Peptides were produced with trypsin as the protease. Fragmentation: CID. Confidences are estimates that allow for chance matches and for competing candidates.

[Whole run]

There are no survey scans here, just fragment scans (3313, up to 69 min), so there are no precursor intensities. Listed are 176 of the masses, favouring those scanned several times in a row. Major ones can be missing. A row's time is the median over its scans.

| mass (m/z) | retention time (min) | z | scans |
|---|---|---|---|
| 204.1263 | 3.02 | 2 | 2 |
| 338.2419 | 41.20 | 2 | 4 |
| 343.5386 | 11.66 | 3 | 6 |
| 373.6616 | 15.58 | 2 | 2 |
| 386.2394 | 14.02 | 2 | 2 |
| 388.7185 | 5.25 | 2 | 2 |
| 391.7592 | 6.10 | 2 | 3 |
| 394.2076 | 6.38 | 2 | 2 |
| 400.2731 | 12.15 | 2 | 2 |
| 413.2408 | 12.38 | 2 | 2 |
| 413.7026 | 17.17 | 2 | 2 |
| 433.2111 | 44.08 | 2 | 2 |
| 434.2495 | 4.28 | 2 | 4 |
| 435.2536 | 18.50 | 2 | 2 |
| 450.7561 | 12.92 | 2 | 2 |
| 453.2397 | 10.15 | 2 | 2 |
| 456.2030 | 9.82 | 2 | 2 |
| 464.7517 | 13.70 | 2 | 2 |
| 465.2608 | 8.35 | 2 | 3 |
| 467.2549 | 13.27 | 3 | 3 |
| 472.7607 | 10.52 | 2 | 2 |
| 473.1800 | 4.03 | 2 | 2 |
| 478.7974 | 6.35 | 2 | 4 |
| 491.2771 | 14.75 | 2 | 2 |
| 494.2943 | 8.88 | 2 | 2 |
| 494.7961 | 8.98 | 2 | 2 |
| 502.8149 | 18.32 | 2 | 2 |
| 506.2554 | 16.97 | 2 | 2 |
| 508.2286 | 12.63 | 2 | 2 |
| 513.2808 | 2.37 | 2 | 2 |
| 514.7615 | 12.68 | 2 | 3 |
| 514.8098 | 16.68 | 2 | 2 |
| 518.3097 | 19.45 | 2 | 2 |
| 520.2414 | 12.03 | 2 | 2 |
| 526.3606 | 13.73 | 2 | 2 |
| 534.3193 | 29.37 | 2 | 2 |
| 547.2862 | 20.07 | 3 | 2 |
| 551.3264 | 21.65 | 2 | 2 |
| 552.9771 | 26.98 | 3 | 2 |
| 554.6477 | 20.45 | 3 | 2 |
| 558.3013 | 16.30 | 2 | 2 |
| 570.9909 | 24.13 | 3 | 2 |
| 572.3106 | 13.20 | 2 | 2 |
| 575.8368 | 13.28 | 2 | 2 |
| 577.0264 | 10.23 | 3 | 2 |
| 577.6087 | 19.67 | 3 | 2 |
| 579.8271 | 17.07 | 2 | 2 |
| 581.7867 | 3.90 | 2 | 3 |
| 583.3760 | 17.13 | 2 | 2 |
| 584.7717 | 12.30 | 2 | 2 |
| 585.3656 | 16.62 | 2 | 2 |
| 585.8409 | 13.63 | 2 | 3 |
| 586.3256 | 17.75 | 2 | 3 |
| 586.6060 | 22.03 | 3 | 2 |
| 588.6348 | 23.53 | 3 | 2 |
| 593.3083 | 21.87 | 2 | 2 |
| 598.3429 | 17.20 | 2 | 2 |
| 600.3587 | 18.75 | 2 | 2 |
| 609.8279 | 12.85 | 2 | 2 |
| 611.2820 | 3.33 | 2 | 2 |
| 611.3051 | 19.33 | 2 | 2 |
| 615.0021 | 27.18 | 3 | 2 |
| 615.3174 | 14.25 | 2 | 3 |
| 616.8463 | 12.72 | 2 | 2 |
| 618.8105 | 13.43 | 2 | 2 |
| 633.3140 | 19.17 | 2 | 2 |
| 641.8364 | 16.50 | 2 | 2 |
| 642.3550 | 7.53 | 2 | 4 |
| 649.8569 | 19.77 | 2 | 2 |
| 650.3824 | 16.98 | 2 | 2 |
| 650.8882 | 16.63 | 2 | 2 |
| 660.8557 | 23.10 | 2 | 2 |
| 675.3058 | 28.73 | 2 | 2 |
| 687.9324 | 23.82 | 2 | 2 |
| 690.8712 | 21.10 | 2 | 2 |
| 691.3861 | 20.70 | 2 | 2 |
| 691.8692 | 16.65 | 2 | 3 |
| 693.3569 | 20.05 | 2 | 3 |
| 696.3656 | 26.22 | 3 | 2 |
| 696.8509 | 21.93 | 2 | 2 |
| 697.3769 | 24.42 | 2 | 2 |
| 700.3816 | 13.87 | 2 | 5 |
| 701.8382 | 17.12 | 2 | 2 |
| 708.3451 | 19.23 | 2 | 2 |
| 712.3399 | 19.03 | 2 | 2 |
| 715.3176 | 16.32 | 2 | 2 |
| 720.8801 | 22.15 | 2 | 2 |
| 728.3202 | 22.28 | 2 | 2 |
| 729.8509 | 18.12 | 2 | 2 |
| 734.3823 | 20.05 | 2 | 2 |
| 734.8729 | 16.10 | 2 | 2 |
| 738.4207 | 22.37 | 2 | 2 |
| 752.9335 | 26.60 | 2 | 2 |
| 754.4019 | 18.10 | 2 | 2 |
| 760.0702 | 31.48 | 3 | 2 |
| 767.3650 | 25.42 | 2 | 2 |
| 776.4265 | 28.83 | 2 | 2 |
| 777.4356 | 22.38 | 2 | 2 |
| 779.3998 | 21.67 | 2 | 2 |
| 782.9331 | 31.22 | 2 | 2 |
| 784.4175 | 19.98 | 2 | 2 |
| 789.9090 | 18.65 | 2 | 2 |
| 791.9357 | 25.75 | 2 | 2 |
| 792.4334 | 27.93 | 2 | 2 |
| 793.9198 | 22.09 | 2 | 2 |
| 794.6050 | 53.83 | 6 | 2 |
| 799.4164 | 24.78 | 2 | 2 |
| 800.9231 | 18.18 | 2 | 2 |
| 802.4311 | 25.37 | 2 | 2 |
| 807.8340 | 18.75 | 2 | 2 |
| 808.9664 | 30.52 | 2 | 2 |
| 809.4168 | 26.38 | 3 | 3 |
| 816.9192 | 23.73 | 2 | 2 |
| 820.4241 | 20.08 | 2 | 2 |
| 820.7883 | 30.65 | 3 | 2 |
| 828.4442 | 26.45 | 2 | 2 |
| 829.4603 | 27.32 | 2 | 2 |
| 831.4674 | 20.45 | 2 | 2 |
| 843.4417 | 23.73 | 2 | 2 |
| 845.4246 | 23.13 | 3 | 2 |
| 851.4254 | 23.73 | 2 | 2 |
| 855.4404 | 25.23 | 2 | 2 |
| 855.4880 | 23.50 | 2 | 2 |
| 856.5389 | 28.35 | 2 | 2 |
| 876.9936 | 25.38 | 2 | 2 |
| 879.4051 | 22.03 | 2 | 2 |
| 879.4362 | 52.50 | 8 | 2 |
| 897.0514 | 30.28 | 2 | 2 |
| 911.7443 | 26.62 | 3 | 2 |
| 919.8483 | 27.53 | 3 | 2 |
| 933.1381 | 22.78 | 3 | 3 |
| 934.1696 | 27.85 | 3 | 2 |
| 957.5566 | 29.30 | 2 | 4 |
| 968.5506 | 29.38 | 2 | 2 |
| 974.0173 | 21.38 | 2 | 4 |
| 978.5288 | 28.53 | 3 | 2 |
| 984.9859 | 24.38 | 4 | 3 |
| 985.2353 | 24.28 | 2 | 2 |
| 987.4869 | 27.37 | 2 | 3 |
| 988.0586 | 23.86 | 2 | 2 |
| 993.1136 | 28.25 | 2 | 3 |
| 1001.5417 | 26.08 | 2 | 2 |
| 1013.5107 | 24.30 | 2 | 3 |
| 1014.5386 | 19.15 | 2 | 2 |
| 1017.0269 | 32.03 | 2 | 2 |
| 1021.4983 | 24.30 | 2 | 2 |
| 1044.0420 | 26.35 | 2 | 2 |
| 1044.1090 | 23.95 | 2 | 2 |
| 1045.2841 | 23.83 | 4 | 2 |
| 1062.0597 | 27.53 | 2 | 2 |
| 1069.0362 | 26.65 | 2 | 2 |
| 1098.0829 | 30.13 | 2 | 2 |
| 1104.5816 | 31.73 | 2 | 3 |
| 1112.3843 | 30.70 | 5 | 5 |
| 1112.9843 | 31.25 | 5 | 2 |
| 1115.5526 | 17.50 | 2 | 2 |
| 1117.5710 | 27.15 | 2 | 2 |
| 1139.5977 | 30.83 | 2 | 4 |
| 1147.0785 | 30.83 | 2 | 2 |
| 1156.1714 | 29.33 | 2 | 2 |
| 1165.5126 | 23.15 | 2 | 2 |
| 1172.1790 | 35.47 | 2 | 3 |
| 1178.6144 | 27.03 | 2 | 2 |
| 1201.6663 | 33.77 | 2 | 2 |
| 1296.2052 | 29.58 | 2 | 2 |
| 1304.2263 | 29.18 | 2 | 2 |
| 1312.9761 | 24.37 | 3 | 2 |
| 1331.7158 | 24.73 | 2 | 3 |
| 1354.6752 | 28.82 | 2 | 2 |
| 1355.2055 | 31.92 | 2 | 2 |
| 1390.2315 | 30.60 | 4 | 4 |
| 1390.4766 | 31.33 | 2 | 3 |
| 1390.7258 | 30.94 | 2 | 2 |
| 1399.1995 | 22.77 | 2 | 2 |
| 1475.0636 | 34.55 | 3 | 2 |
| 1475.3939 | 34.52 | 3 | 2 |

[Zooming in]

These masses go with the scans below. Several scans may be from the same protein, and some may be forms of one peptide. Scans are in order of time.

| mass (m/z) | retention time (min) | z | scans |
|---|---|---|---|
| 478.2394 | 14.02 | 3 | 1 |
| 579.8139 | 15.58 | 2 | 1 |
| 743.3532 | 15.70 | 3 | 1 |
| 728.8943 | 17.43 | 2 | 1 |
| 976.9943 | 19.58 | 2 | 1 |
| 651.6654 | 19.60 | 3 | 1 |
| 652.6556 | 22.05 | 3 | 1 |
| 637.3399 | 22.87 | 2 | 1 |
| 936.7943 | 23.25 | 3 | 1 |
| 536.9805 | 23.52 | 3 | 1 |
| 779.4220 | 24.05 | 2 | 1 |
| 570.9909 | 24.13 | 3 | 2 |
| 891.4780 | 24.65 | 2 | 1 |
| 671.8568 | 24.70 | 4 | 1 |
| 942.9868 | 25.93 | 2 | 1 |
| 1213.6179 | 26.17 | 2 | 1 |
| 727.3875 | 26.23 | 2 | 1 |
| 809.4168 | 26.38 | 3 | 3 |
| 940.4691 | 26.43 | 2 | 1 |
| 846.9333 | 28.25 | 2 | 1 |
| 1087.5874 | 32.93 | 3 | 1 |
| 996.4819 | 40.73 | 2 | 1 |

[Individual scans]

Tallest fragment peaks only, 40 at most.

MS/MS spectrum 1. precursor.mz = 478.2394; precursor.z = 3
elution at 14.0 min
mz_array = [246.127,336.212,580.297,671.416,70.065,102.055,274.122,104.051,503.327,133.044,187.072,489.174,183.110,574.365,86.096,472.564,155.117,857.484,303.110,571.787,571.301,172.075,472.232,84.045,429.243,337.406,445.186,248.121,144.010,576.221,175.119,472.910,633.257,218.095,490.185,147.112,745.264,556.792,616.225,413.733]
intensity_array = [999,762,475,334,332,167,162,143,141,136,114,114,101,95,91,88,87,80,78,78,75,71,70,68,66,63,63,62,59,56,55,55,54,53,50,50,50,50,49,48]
Explained peaks:
y1 +R 175.12
y4 +SLK 503.33
y5 +A 574.37
y6 +P 671.42
y6^2 336.21
y8 +GE 857.48
y8^2 429.24
y11^2 +GNM 580.30
b2 +C[Carbamidomethyl]I 274.12
b4 +GN 445.19
b5 +M 576.22
b6 +G 633.26
y11-H2O^2 571.30
y11-NH3^2 571.79
b6-NH3 616.23
b7-NH3 745.26
a1 133.04
a2 246.13
precursor-H2O^3 472.23
precursor-NH3^3 472.56
int GE 187.07
int GNM 303.11
imm. P 70.07
imm. E-H2O 84.05
imm. L/I 86.10
imm. E 102.06
imm. M 104.05
Best candidate: C[Carbamidomethyl]IGNMGEPASLKR (prob. 99%)

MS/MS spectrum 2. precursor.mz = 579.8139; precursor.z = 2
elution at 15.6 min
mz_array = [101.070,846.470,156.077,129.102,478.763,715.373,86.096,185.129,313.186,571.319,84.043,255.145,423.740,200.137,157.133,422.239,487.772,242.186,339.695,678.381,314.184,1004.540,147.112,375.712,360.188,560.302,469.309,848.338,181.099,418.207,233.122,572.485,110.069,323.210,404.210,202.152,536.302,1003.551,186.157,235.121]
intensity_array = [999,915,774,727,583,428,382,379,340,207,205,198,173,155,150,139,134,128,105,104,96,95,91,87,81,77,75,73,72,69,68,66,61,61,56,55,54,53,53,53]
Explained peaks:
y1 +H 156.08
y2 +V 255.15
y3 +Y 418.21
y6 +PSL 715.37
y7^2 +K 422.24
y9^2 +DL 536.30
b9 1003.55
int KPS 313.19
imm. L/I 86.10
imm. H 110.07
Best candidate: SDLKPSLYVH (prob. 99%)

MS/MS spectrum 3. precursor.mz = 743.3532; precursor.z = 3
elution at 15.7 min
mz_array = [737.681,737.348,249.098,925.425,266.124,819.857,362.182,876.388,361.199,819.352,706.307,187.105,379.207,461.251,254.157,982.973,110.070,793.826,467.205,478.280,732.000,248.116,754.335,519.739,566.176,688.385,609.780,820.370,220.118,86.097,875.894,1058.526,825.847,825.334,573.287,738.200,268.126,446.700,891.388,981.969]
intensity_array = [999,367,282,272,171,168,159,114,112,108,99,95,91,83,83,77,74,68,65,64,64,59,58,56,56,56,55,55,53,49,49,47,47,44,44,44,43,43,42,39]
Explained peaks:
y6 754.34
y7 +H 891.39
y8^2 +F 519.74
y13^2 819.35
y14^2 +L 875.89
y15^2 +V 925.43
y16^2 +I 981.97
b2 +QH 266.12
b3 +I 379.21
b4 +V 478.28
b2-H2O 248.12
b2-NH3 249.10
b3-H2O 361.20
b3-NH3 362.18
b4-NH3 461.25
b6-NH3 688.39
b9-NH3 1058.53
precursor-H2O^3 737.35
precursor-NH3^3 737.68
imm. L/I 86.10
imm. H 110.07
y13^2 13C 819.86
Best candidate: QHIVLNNQQDFHDDVSYR (prob. 90%)

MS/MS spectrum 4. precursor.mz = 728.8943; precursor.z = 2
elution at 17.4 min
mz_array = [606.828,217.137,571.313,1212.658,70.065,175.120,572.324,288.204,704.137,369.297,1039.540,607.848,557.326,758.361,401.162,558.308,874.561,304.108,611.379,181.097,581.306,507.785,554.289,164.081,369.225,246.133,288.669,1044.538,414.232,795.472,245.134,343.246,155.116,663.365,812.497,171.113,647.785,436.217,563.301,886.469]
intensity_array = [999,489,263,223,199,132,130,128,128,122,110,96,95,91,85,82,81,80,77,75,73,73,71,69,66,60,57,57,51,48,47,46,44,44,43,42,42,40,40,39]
Explained peaks:
y1 +R 175.12
y2 +L 288.20
y5 +PGE 571.31
y7 +LK 812.50
y9^2 +SD 507.79
y10^2 +T 558.31
y11 +P 1212.66
y11^2 606.83
y12^2 +I 663.37
b2 +MI 245.13
b7 758.36
b8 +K 886.47
y5-NH3 554.29
y7-NH3 795.47
a2 217.14
imm. P 70.07
Best candidate: MIPTSDLKPGELR (prob. 99%)

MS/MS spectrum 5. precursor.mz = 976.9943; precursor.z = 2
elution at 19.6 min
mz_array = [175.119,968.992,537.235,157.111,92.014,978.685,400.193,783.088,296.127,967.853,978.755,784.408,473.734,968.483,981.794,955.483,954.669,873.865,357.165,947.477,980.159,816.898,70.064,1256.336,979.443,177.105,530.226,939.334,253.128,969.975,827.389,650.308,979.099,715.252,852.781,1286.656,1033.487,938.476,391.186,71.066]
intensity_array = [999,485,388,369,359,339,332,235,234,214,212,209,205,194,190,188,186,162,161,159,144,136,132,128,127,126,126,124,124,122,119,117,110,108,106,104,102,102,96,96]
Explained peaks:
y1 +R 175.12
y3 +TD 391.19
b3 +RNE 400.19
b11 1286.66
y4-NH3 537.24
y5-NH3 650.31
precursor-NH3^2 968.48
imm. P 70.06
Best candidate: RNEQPTGYQLVLYTDR (prob. 90%)

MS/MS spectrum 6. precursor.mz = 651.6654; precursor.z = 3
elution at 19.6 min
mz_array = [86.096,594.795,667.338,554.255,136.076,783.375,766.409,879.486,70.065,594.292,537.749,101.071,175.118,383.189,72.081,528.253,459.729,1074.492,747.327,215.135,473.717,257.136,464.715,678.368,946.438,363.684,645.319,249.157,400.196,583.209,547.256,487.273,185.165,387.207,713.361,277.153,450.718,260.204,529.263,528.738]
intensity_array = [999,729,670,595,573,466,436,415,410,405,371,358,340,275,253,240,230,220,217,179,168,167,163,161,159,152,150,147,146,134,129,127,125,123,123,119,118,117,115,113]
Explained peaks:
y1 +R 175.12
y4 +YTD 554.26
y5 +L 667.34
y6 +V 766.41
y7 +L 879.49
y12^2 713.36
b3 +RNE 400.20
b4 +Q 528.25
b6^2 +PT 363.68
b7 +G 783.38
b8 +Y 946.44
b8^2 473.72
b9 +Q 1074.49
b9^2 537.75
b10^2 +L 594.29
b7-H2O^2 383.19
b8-H2O^2 464.72
b9-H2O^2 528.74
int LY-CO 249.16
int LY 277.15
imm. P 70.07
imm. V 72.08
imm. L/I 86.10
imm. Q 101.07
imm. Y 136.08
Best candidate: RNEQPTGYQLVLYTDR (prob. 99%)

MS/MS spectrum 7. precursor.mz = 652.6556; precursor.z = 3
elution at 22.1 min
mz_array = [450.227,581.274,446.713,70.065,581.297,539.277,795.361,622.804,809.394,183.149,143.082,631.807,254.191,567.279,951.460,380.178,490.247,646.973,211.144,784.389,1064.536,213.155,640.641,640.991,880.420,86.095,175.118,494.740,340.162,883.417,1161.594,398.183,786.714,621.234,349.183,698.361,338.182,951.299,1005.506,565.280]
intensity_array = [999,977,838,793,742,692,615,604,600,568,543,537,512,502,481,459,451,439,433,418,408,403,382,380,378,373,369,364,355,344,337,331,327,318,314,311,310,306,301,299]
Explained peaks:
y1 +R 175.12
y3 +SS 349.18
y4 +T 450.23
y5 +M 581.27
y7 +DL 809.39
y8 +A 880.42
y9 +A 951.46
y10 +I 1064.54
y11 +P 1161.59
y11^2 581.30
b7 795.36
b7^2 398.18
b8^2 +P 446.71
b9 +I 1005.51
b12^2 +AAD 631.81
b9-NH3^2 494.74
b11-H2O^2 565.28
b12-H2O^2 622.80
precursor-NH3^3 646.97
int AA 143.08
int LP-CO 183.15
int LP 211.14
imm. P 70.07
imm. L/I 86.10
Best candidate: QADEHTLPIAADLMTSSR (prob. 99%)

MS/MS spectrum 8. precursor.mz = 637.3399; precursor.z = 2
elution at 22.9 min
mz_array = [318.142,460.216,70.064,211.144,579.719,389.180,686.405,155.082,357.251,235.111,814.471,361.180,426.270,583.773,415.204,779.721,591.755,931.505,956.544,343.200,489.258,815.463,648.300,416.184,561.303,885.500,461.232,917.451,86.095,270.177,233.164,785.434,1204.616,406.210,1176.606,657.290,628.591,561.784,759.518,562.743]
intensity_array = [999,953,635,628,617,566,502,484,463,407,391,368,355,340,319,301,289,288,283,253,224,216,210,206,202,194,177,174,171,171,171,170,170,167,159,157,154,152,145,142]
Explained peaks:
y3 +PLK 357.25
y6 +SEL 686.41
y8 +GA 814.47
y9 +A 885.50
y10 +A 956.54
y12 +GY 1176.61
b2 +PG 155.08
b3 +Y 318.14
b4 +A 389.18
b5 +A 460.22
b10 917.45
b8-H2O 657.29
int LP 211.14
imm. P 70.06
imm. L/I 86.10
Best candidate: PGYAAGASELPLK (prob. 99%)

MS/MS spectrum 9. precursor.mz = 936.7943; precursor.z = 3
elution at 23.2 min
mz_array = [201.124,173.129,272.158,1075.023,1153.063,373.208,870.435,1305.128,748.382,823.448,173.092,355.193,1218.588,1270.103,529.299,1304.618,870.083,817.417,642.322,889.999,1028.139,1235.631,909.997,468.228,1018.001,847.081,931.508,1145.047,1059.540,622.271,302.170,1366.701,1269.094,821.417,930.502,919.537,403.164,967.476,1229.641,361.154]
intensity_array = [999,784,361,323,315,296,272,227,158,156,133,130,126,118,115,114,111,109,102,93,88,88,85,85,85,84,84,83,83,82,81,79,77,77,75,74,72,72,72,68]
Explained peaks:
y7 817.42
y8 +I 930.50
y9 +E 1059.54
y11 +AV 1229.64
y12 +H 1366.70
y14^2 +FQ 821.42
y16^2 +EY 967.48
y17^2 +T 1018.00
y18^2 +N 1075.02
y20^2 +GV 1153.06
y21^2 +M 1218.59
y22^2 +T 1269.09
y23^2 +A 1304.62
y23^3 870.08
b2 +TV 201.12
b3 +A 272.16
b4 +T 373.21
b4-H2O 355.19
b7-H2O 642.32
b21-NH3^2 1145.05
a2 173.13
int AT 173.09
int ATMG 361.15
y8 13C 931.51
y23^2 13C 1305.13
Best candidate: TVATMGVNTEYFQHAVEIQGEVQTR (prob. 99%)

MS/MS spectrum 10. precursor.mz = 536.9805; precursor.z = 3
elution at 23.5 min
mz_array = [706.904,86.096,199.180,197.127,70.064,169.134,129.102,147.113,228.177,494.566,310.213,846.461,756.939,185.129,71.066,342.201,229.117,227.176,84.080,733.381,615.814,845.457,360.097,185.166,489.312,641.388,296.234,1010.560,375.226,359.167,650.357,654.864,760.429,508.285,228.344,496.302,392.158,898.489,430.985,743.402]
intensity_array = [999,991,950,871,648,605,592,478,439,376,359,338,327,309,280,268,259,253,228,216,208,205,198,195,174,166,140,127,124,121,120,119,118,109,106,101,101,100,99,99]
Explained peaks:
y1 +K 147.11
y7 760.43
y9 +LH 1010.56
y12^2 +AAF 650.36
y13^2 +L 706.90
b2 +PV 197.13
b3 +L 310.21
y1-H2O 129.10
y7-NH3 743.40
a2 169.13
int LA 185.13
imm. P 70.06
imm. K-NH3 84.08
imm. L/I 86.10
Best candidate: PVLAAFLHGISNNKK (prob. 75%); or none of these (prob. 25%)

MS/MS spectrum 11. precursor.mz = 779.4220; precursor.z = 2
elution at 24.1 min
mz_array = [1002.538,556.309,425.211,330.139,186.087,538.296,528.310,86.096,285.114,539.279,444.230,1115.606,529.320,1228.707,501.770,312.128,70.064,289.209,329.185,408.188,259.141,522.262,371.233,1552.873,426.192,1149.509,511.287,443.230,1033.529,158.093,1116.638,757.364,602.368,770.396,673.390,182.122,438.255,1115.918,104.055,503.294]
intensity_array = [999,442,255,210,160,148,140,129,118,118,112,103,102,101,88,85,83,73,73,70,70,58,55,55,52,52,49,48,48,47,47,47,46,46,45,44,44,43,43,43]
Explained peaks:
y4 503.29
y5 +V 602.37
y6 +A 673.39
y9 +PTM 1002.54
y9^2 501.77
y10 +I 1115.61
y11 +L 1228.71
b2 +NA 186.09
b4 +GS 330.14
b5 +L 443.23
b6 +I 556.31
b4-H2O 312.13
b5-H2O 425.21
b5-NH3 426.19
b6-H2O 538.30
b6-NH3 539.28
a2 158.09
a6 528.31
imm. P 70.06
imm. L/I 86.10
imm. M 104.06
Best candidate: NAGSLIPTMAVSQLR (prob. 99%)

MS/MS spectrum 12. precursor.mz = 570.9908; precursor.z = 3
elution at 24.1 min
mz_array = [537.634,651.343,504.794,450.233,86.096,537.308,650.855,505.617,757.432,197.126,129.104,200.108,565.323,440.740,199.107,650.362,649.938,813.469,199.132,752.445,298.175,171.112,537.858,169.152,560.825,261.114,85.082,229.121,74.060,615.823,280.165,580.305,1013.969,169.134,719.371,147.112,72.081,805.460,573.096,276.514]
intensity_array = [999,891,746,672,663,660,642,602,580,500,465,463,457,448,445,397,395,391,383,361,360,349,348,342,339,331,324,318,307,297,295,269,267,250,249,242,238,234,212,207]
Explained peaks:
y1 +K 147.11
y1^2 74.06
y12^2 650.86
y15^2 +PVL 805.46
y15^3 537.31
b2 +TP 199.11
b3 +V 298.18
b11^2 560.83
y1-H2O 129.10
y8-H2O^2 440.74
b3-H2O 280.17
a2 171.11
precursor-NH3^3 565.32
imm. V 72.08
imm. L/I 86.10
Best candidate: TPVLAAFLHGISN[Deamidated]NKK (prob. 30%); or TPVLAAFLHGISNN[Deamidated]KK (prob. 20%); or none of these (prob. 50%)
Positional isomers that this scan does not fully resolve.

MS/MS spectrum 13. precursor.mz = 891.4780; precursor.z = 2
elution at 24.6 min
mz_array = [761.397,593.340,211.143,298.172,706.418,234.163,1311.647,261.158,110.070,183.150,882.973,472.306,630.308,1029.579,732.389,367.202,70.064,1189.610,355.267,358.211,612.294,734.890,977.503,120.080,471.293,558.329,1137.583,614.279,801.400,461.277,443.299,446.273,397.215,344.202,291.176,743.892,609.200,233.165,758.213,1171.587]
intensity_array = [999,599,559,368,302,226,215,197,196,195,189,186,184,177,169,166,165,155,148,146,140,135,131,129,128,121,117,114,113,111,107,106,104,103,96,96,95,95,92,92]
Explained peaks:
y3 +HIQ 397.22
y5 +PV 593.34
y6 +I 706.42
y11 1137.58
y13 +SS 1311.65
y15^2 +PI 761.40
b2 +FL 261.16
b3 +P 358.21
b4 +I 471.29
b5 +S 558.33
b7 +SS 732.39
b12 1189.61
b8-H2O 801.40
b12-H2O 1171.59
a2 233.17
a4 443.30
precursor-NH3^2 882.97
int LP-CO 183.15
int LP 211.14
int PIS 298.17
imm. P 70.06
imm. H 110.07
imm. F 120.08
Best candidate: FLPISSSSAADIPVHIQ (prob. 99%)

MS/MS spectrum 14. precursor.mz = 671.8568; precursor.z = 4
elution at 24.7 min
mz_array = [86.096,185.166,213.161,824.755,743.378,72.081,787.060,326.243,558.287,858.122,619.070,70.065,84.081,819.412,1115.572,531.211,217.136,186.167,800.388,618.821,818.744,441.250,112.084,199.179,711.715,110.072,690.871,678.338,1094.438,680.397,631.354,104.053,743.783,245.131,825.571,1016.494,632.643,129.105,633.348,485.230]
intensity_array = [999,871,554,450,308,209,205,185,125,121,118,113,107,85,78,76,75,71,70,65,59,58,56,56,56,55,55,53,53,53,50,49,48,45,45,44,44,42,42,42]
Explained peaks: no assignments
Best candidate: no reliable match

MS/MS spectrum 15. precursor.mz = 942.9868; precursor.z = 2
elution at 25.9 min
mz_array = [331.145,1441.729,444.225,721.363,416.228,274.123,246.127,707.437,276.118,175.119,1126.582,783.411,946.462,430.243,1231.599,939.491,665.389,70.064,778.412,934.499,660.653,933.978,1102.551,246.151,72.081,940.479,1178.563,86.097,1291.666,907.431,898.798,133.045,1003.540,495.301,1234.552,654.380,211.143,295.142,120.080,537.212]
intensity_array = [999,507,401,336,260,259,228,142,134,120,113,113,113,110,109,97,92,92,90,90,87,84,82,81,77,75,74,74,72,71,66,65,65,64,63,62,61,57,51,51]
Explained peaks:
y1 +R 175.12
y2 +A 246.15
y9 939.49
y10 +Y 1102.55
y11 +E 1231.60
y13 +PL 1441.73
y13^2 721.36
b2 +C[Carbamidomethyl]L 274.12
b3 +G 331.15
b4 +L 444.23
b7 +PLE 783.41
b8 +Y 946.46
y7-NH3 778.41
a1 133.05
a2 246.13
precursor-H2O^2 933.98
int LP 211.14
imm. P 70.06
imm. L/I 86.10
Best candidate: C[Carbamidomethyl]LGLPLEYGSYTTALAR (prob. 99%)

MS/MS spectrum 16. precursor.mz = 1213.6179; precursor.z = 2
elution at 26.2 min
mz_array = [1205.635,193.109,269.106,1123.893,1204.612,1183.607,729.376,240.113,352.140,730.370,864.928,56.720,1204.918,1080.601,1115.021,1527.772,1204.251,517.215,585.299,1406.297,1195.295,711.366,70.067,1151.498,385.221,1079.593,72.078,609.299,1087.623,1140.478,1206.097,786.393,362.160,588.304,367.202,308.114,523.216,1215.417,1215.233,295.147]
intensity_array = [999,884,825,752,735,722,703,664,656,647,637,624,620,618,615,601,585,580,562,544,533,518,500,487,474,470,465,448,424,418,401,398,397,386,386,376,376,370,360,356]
Explained peaks:
y3 +HTK 385.22
y5 +EA 585.30
y14 1527.77
b2 +HM 269.11
b4 +TF 517.22
b6 +VI 729.38
b7 +G 786.39
b16^2 864.93
y3-H2O 367.20
b3-H2O 352.14
b6-H2O 711.37
precursor-H2O^2 1204.61
imm. V 72.08
Best candidate: HMTFVIGINTNMIQAGLEAHTK (prob. 90%)

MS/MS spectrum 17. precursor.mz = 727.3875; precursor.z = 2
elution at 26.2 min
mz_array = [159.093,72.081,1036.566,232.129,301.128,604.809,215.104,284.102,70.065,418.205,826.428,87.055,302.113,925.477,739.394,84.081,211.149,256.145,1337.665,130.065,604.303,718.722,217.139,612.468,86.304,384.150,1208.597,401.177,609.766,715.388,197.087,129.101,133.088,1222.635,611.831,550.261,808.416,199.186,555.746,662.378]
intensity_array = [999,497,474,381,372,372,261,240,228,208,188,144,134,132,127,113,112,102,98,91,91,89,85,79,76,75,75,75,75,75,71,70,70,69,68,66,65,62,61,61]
Explained peaks:
y2 +NV 232.13
y3 +W 418.21
y6 +SPI 715.39
b7 739.39
b8 +S 826.43
b10 +PI 1036.57
b11 +W 1222.64
y2-NH3 215.10
y3-NH3 401.18
b8-H2O 808.42
int WN 301.13
imm. P 70.07
imm. V 72.08
imm. N 87.06
imm. W 159.09
Best candidate: IPASELQSPIWNV (prob. 80%); or none of these (prob. 20%)

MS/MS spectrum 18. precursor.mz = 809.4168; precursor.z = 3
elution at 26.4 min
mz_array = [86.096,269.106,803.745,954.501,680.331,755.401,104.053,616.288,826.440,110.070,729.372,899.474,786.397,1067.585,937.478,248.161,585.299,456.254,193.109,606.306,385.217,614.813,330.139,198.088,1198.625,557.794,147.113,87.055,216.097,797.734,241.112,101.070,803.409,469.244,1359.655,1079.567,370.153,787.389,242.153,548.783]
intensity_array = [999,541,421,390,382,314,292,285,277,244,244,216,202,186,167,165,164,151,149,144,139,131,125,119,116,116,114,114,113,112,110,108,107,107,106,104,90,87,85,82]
The same neutral mass as scan 16, in a different charge state and at about the same time. Shared peaks include scan 16's b2, b6, b7, y3 and y5.
Explained peaks:
y1 +K 147.11
y2 +T 248.16
y3 +H 385.22
y4 +A 456.25
y5 +E 585.30
y7 +GL 755.40
y8 +A 826.44
y9 +Q 954.50
y10 +I 1067.59
y11 +M 1198.63
y20^2 1079.57
b2 +HM 269.11
b3 +T 370.15
b5 +FV 616.29
b6 +I 729.37
b7 +G 786.40
b8 +I 899.47
b10^2 +NT 557.79
b11^2 +N 614.81
b12 +M 1359.66
b12^2 680.33
y9-NH3 937.48
y9-NH3^2 469.24
b10-H2O^2 548.78
b11-NH3^2 606.31
a2 241.11
precursor-H2O^3 803.41
precursor-NH3^3 803.75
int NT-H2O 198.09
int NT 216.10
int NTN 330.14
imm. L/I 86.10
imm. N 87.06
imm. Q 101.07
imm. M 104.05
imm. H 110.07
Best candidate: HMTFVIGINTNMIQAGLEAHTK (prob. 99%)

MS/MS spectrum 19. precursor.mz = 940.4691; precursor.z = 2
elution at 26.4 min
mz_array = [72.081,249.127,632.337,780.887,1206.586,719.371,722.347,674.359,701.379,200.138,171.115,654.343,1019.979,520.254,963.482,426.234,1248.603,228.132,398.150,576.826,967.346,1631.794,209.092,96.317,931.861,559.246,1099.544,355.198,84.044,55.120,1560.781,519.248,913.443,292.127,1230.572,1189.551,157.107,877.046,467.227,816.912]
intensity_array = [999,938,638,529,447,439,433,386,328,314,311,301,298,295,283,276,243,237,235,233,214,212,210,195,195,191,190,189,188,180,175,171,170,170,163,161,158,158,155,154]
Explained peaks:
y2 +VM 249.13
y7 674.36
y12 1248.60
b2 +QV 228.13
b4 +YQ 519.25
b5 +I 632.34
b6 +S 719.37
b8 +PF 963.48
b10 +NE 1206.59
b14 1560.78
b15 +A 1631.79
y12-H2O 1230.57
b10-NH3 1189.55
a2 200.14
int YQ 292.13
int PTGV 355.20
int QISP 426.23
imm. V 72.08
imm. E-H2O 84.04
Best candidate: QVYQISPFNEPTGVAVM (prob. 99%)

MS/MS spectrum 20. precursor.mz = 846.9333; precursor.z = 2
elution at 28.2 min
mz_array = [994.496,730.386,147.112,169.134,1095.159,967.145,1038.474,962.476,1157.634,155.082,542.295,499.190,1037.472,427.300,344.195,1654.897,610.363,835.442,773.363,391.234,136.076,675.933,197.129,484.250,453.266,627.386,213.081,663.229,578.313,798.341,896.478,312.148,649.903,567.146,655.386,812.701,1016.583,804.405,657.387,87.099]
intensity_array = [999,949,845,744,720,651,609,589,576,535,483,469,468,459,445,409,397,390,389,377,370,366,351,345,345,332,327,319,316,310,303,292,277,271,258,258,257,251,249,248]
Explained peaks:
y1 +K 147.11
y8 1038.47
b4 542.30
b5 +L 655.39
a5 627.39
imm. Y 136.08
Best candidate: EWLLLELEMYPEK (prob. 50%); or none of these (prob. 50%)

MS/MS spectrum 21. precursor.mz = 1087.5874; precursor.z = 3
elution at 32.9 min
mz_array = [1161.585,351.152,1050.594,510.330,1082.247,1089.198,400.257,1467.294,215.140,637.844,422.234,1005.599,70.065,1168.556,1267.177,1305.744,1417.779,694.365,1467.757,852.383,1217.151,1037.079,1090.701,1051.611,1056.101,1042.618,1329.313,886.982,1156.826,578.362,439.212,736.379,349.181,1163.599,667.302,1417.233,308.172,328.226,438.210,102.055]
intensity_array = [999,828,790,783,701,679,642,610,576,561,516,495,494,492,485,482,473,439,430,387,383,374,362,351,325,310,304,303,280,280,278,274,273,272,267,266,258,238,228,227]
Against scan 7, this peptide measures about 1304.80 Da heavier. The peaks in common include that scan's y3 and y11. Moved by the same mass, divided by the ion's charge: scan 7's b7^2 to 1050.59 (b19^2 here).
Explained peaks:
y3 +SSR 349.18
y6 +LMT 694.37
y11 1161.59
y12^2 +L 637.84
y23^2 1267.18
y27^2 1467.29
b2 +TL 215.14
b3 +L 328.23
b19^2 1050.59
b5-H2O 510.33
imm. P 70.07
imm. E 102.06
Best candidate: TLLTVSLTLHLLQADEHTLPIAADLMTSSR (prob. 60%); or none of these (prob. 40%)

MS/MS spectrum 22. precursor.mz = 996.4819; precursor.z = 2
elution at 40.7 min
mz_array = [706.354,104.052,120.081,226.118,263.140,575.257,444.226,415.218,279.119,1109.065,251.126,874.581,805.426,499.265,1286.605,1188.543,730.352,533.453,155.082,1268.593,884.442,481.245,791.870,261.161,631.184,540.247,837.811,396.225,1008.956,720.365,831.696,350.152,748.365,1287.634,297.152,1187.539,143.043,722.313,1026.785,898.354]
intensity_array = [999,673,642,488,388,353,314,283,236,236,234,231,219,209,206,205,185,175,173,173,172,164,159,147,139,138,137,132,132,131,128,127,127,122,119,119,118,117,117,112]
Explained peaks:
y2 +ML 263.14
y4 +AF 481.25
y7 +PGA 706.35
y8 +V 805.43
b4 415.22
b6 +WF 748.37
b9 +YEF 1187.54
b10 +V 1286.61
b6-H2O 730.35
b10-H2O 1268.59
a6 720.37
int PG 155.08
int PGA 226.12
int AFM 350.15
int PGAAF 444.23
imm. M 104.05
imm. F 120.08
Best candidate: SVVEWFYEFVPGAAFML (prob. 90%)

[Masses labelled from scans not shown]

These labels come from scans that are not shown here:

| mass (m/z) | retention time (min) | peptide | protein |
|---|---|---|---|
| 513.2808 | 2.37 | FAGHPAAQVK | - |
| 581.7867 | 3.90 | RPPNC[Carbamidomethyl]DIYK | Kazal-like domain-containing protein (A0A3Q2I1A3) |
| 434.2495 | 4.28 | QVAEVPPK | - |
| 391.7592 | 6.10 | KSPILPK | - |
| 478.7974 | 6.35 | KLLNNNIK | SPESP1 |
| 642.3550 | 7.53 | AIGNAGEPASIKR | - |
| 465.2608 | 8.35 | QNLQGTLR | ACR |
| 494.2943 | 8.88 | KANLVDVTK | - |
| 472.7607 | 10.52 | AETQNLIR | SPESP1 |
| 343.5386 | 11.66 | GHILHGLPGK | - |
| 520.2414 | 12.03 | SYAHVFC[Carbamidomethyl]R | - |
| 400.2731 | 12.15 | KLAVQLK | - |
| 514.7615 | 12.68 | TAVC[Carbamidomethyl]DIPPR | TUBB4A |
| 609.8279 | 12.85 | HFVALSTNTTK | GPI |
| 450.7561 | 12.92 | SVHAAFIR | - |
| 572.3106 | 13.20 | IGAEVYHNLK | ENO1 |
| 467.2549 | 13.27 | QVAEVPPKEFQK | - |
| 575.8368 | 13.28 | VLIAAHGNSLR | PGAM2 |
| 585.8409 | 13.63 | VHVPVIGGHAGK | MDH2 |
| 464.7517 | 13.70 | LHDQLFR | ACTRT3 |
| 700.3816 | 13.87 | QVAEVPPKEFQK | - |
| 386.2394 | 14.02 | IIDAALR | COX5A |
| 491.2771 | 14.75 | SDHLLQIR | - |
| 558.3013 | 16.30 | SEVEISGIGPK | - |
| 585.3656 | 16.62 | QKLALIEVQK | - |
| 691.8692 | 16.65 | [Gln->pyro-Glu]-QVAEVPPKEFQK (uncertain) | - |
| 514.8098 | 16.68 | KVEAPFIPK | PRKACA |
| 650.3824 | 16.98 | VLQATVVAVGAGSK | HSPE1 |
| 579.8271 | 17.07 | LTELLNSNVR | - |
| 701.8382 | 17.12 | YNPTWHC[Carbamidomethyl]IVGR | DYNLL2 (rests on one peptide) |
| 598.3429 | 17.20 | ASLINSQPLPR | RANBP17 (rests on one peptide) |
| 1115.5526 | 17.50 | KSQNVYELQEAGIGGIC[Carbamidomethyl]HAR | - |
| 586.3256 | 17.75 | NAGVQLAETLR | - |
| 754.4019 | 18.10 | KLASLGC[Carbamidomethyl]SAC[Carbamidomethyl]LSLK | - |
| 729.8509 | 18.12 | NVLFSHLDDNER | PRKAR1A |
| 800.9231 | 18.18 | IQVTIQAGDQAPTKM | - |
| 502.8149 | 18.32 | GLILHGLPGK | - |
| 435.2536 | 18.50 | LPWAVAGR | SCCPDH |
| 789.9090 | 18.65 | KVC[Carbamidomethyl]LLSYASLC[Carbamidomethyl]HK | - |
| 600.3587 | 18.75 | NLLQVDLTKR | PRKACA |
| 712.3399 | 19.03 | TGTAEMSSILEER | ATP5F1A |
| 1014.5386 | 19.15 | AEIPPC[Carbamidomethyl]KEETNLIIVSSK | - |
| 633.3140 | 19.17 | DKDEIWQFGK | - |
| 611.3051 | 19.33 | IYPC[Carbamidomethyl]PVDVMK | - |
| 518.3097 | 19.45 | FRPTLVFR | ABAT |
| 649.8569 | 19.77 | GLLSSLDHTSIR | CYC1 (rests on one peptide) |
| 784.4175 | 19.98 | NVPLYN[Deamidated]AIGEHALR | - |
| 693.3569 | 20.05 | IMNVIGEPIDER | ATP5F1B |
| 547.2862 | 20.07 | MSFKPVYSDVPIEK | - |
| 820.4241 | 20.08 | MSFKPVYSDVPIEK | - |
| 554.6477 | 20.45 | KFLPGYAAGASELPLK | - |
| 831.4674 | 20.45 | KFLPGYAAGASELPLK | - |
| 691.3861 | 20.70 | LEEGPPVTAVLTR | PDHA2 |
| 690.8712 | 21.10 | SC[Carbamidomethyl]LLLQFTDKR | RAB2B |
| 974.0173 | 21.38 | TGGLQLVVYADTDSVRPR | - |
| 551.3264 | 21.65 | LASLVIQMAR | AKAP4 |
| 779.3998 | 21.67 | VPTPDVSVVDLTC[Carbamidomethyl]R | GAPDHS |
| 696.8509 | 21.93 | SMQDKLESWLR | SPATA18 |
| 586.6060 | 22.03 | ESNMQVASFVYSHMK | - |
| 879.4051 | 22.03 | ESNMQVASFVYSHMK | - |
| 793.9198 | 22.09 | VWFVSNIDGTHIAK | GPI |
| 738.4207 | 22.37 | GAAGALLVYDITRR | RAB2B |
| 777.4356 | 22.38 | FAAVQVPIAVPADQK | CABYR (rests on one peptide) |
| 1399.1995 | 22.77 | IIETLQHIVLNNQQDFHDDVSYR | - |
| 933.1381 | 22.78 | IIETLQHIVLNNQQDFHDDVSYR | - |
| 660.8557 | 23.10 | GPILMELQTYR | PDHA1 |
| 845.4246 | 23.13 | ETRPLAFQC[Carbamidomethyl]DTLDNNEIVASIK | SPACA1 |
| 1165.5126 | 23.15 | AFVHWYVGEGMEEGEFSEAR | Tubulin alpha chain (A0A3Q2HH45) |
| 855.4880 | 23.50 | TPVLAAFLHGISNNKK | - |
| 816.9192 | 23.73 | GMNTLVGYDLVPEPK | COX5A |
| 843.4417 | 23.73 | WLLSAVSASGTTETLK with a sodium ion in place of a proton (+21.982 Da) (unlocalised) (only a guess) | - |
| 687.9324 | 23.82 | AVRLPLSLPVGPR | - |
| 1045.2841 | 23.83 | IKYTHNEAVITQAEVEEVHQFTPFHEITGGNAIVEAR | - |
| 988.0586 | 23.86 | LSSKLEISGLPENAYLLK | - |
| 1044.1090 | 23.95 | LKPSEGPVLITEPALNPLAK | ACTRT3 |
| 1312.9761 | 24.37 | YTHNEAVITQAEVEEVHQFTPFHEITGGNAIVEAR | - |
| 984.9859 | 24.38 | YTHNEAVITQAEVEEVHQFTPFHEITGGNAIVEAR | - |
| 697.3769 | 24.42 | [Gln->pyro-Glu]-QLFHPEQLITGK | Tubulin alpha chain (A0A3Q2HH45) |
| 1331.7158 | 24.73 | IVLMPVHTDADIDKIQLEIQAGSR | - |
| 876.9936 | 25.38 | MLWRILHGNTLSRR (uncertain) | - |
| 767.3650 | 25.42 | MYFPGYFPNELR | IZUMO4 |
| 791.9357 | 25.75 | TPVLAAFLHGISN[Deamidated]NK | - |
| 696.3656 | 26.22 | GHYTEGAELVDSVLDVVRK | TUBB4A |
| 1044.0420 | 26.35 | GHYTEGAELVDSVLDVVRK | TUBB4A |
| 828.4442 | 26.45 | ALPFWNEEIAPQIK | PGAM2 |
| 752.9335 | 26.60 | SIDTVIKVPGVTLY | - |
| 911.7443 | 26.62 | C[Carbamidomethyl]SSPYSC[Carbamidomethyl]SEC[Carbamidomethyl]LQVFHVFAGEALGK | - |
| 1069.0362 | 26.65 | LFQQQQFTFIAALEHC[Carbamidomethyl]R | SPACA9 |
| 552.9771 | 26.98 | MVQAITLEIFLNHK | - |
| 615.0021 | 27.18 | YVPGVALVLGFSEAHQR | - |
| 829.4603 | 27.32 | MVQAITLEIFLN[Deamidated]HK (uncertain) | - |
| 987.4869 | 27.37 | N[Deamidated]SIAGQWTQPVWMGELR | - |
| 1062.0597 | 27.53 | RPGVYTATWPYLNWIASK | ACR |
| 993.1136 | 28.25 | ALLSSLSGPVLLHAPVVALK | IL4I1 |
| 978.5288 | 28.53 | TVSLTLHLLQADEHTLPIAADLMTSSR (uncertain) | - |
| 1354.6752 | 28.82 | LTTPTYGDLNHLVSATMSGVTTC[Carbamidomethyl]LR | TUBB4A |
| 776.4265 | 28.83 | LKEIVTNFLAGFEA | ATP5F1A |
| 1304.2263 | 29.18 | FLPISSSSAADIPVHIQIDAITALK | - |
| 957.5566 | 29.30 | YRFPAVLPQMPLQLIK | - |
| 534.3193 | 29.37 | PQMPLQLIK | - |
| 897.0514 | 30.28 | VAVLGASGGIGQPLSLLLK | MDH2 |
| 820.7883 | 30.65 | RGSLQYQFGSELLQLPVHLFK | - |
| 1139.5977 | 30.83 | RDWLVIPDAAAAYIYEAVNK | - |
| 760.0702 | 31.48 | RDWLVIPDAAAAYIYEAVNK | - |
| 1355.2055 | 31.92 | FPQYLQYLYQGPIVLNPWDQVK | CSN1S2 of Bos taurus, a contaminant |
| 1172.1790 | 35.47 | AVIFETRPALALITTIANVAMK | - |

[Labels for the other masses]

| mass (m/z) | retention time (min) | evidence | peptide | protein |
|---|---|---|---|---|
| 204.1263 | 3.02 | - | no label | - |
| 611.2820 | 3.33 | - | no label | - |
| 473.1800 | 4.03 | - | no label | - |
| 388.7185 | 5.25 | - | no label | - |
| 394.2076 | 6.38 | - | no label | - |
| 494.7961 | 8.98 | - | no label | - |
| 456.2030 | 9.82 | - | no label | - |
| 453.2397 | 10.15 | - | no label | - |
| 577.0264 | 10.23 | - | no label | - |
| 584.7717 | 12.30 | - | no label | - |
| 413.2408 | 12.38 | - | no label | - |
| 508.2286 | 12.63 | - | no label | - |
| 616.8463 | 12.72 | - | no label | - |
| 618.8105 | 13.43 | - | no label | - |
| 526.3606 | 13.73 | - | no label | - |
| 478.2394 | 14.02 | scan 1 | C[Carbamidomethyl]IGNMGEPASLKR | - |
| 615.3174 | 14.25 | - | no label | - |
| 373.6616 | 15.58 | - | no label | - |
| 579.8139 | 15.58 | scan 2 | SDLKPSLYVH | - |
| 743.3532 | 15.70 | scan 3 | QHIVLNNQQDFHDDVSYR | - |
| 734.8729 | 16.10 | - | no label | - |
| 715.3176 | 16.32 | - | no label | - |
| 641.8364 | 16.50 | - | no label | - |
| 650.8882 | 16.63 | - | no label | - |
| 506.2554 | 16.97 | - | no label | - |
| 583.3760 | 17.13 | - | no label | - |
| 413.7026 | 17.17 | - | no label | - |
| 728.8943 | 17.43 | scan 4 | MIPTSDLKPGELR | MT-CO2 |
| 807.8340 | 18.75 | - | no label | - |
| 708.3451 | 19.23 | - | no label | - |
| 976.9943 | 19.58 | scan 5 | RNEQPTGYQLVLYTDR | - |
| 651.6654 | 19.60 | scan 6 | RNEQPTGYQLVLYTDR | - |
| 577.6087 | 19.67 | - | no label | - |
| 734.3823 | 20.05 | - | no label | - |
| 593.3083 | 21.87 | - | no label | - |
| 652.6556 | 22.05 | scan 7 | QADEHTLPIAADLMTSSR | - |
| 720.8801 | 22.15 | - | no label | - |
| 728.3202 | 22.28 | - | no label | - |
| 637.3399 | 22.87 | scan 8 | PGYAAGASELPLK | - |
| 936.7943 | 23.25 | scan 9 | TVATMGVNTEYFQHAVEIQGEVQTR | - |
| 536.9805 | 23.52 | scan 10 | PVLAAFLHGISNNKK (uncertain) | - |
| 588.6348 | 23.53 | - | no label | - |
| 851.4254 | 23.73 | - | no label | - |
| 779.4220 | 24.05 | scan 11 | NAGSLIPTMAVSQLR | - |
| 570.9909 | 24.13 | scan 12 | TPVLAAFLHGISN[Deamidated]NKK (only a guess) | - |
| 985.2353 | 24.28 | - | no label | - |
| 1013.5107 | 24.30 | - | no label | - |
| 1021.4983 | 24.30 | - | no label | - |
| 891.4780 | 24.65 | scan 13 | FLPISSSSAADIPVHIQ | - |
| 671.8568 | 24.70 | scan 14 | no label | - |
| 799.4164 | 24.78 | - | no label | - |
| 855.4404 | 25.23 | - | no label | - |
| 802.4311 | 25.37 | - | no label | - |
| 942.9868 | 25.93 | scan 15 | C[Carbamidomethyl]LGLPLEYGSYTTALAR | - |
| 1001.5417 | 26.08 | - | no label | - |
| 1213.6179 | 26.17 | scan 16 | HMTFVIGINTNMIQAGLEAHTK | - |
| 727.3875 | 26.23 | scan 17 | IPASELQSPIWNV (uncertain) | - |
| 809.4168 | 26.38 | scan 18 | HMTFVIGINTNMIQAGLEAHTK | - |
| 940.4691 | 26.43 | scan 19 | QVYQISPFNEPTGVAVM | - |
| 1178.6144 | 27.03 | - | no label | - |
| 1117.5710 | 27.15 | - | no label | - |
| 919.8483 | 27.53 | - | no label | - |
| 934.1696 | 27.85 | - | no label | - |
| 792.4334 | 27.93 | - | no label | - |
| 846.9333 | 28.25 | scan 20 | EWLLLELEMYPEK (only a guess) | - |
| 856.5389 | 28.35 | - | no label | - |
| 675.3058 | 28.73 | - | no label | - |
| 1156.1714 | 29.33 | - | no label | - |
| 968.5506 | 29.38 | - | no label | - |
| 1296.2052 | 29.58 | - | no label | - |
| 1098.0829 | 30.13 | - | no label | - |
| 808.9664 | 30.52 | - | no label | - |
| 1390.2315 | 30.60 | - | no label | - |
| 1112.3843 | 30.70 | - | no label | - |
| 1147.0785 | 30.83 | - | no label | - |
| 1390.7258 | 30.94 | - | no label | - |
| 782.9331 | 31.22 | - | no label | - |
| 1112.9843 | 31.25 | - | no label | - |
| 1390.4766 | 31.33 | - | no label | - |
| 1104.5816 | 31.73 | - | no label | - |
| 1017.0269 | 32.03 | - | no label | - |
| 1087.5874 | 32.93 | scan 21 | TLLTVSLTLHLLQADEHTLPIAADLMTSSR (uncertain) | - |
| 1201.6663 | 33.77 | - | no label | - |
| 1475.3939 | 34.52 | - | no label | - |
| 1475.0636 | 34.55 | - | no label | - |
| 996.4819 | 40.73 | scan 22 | SVVEWFYEFVPGAAFML | - |
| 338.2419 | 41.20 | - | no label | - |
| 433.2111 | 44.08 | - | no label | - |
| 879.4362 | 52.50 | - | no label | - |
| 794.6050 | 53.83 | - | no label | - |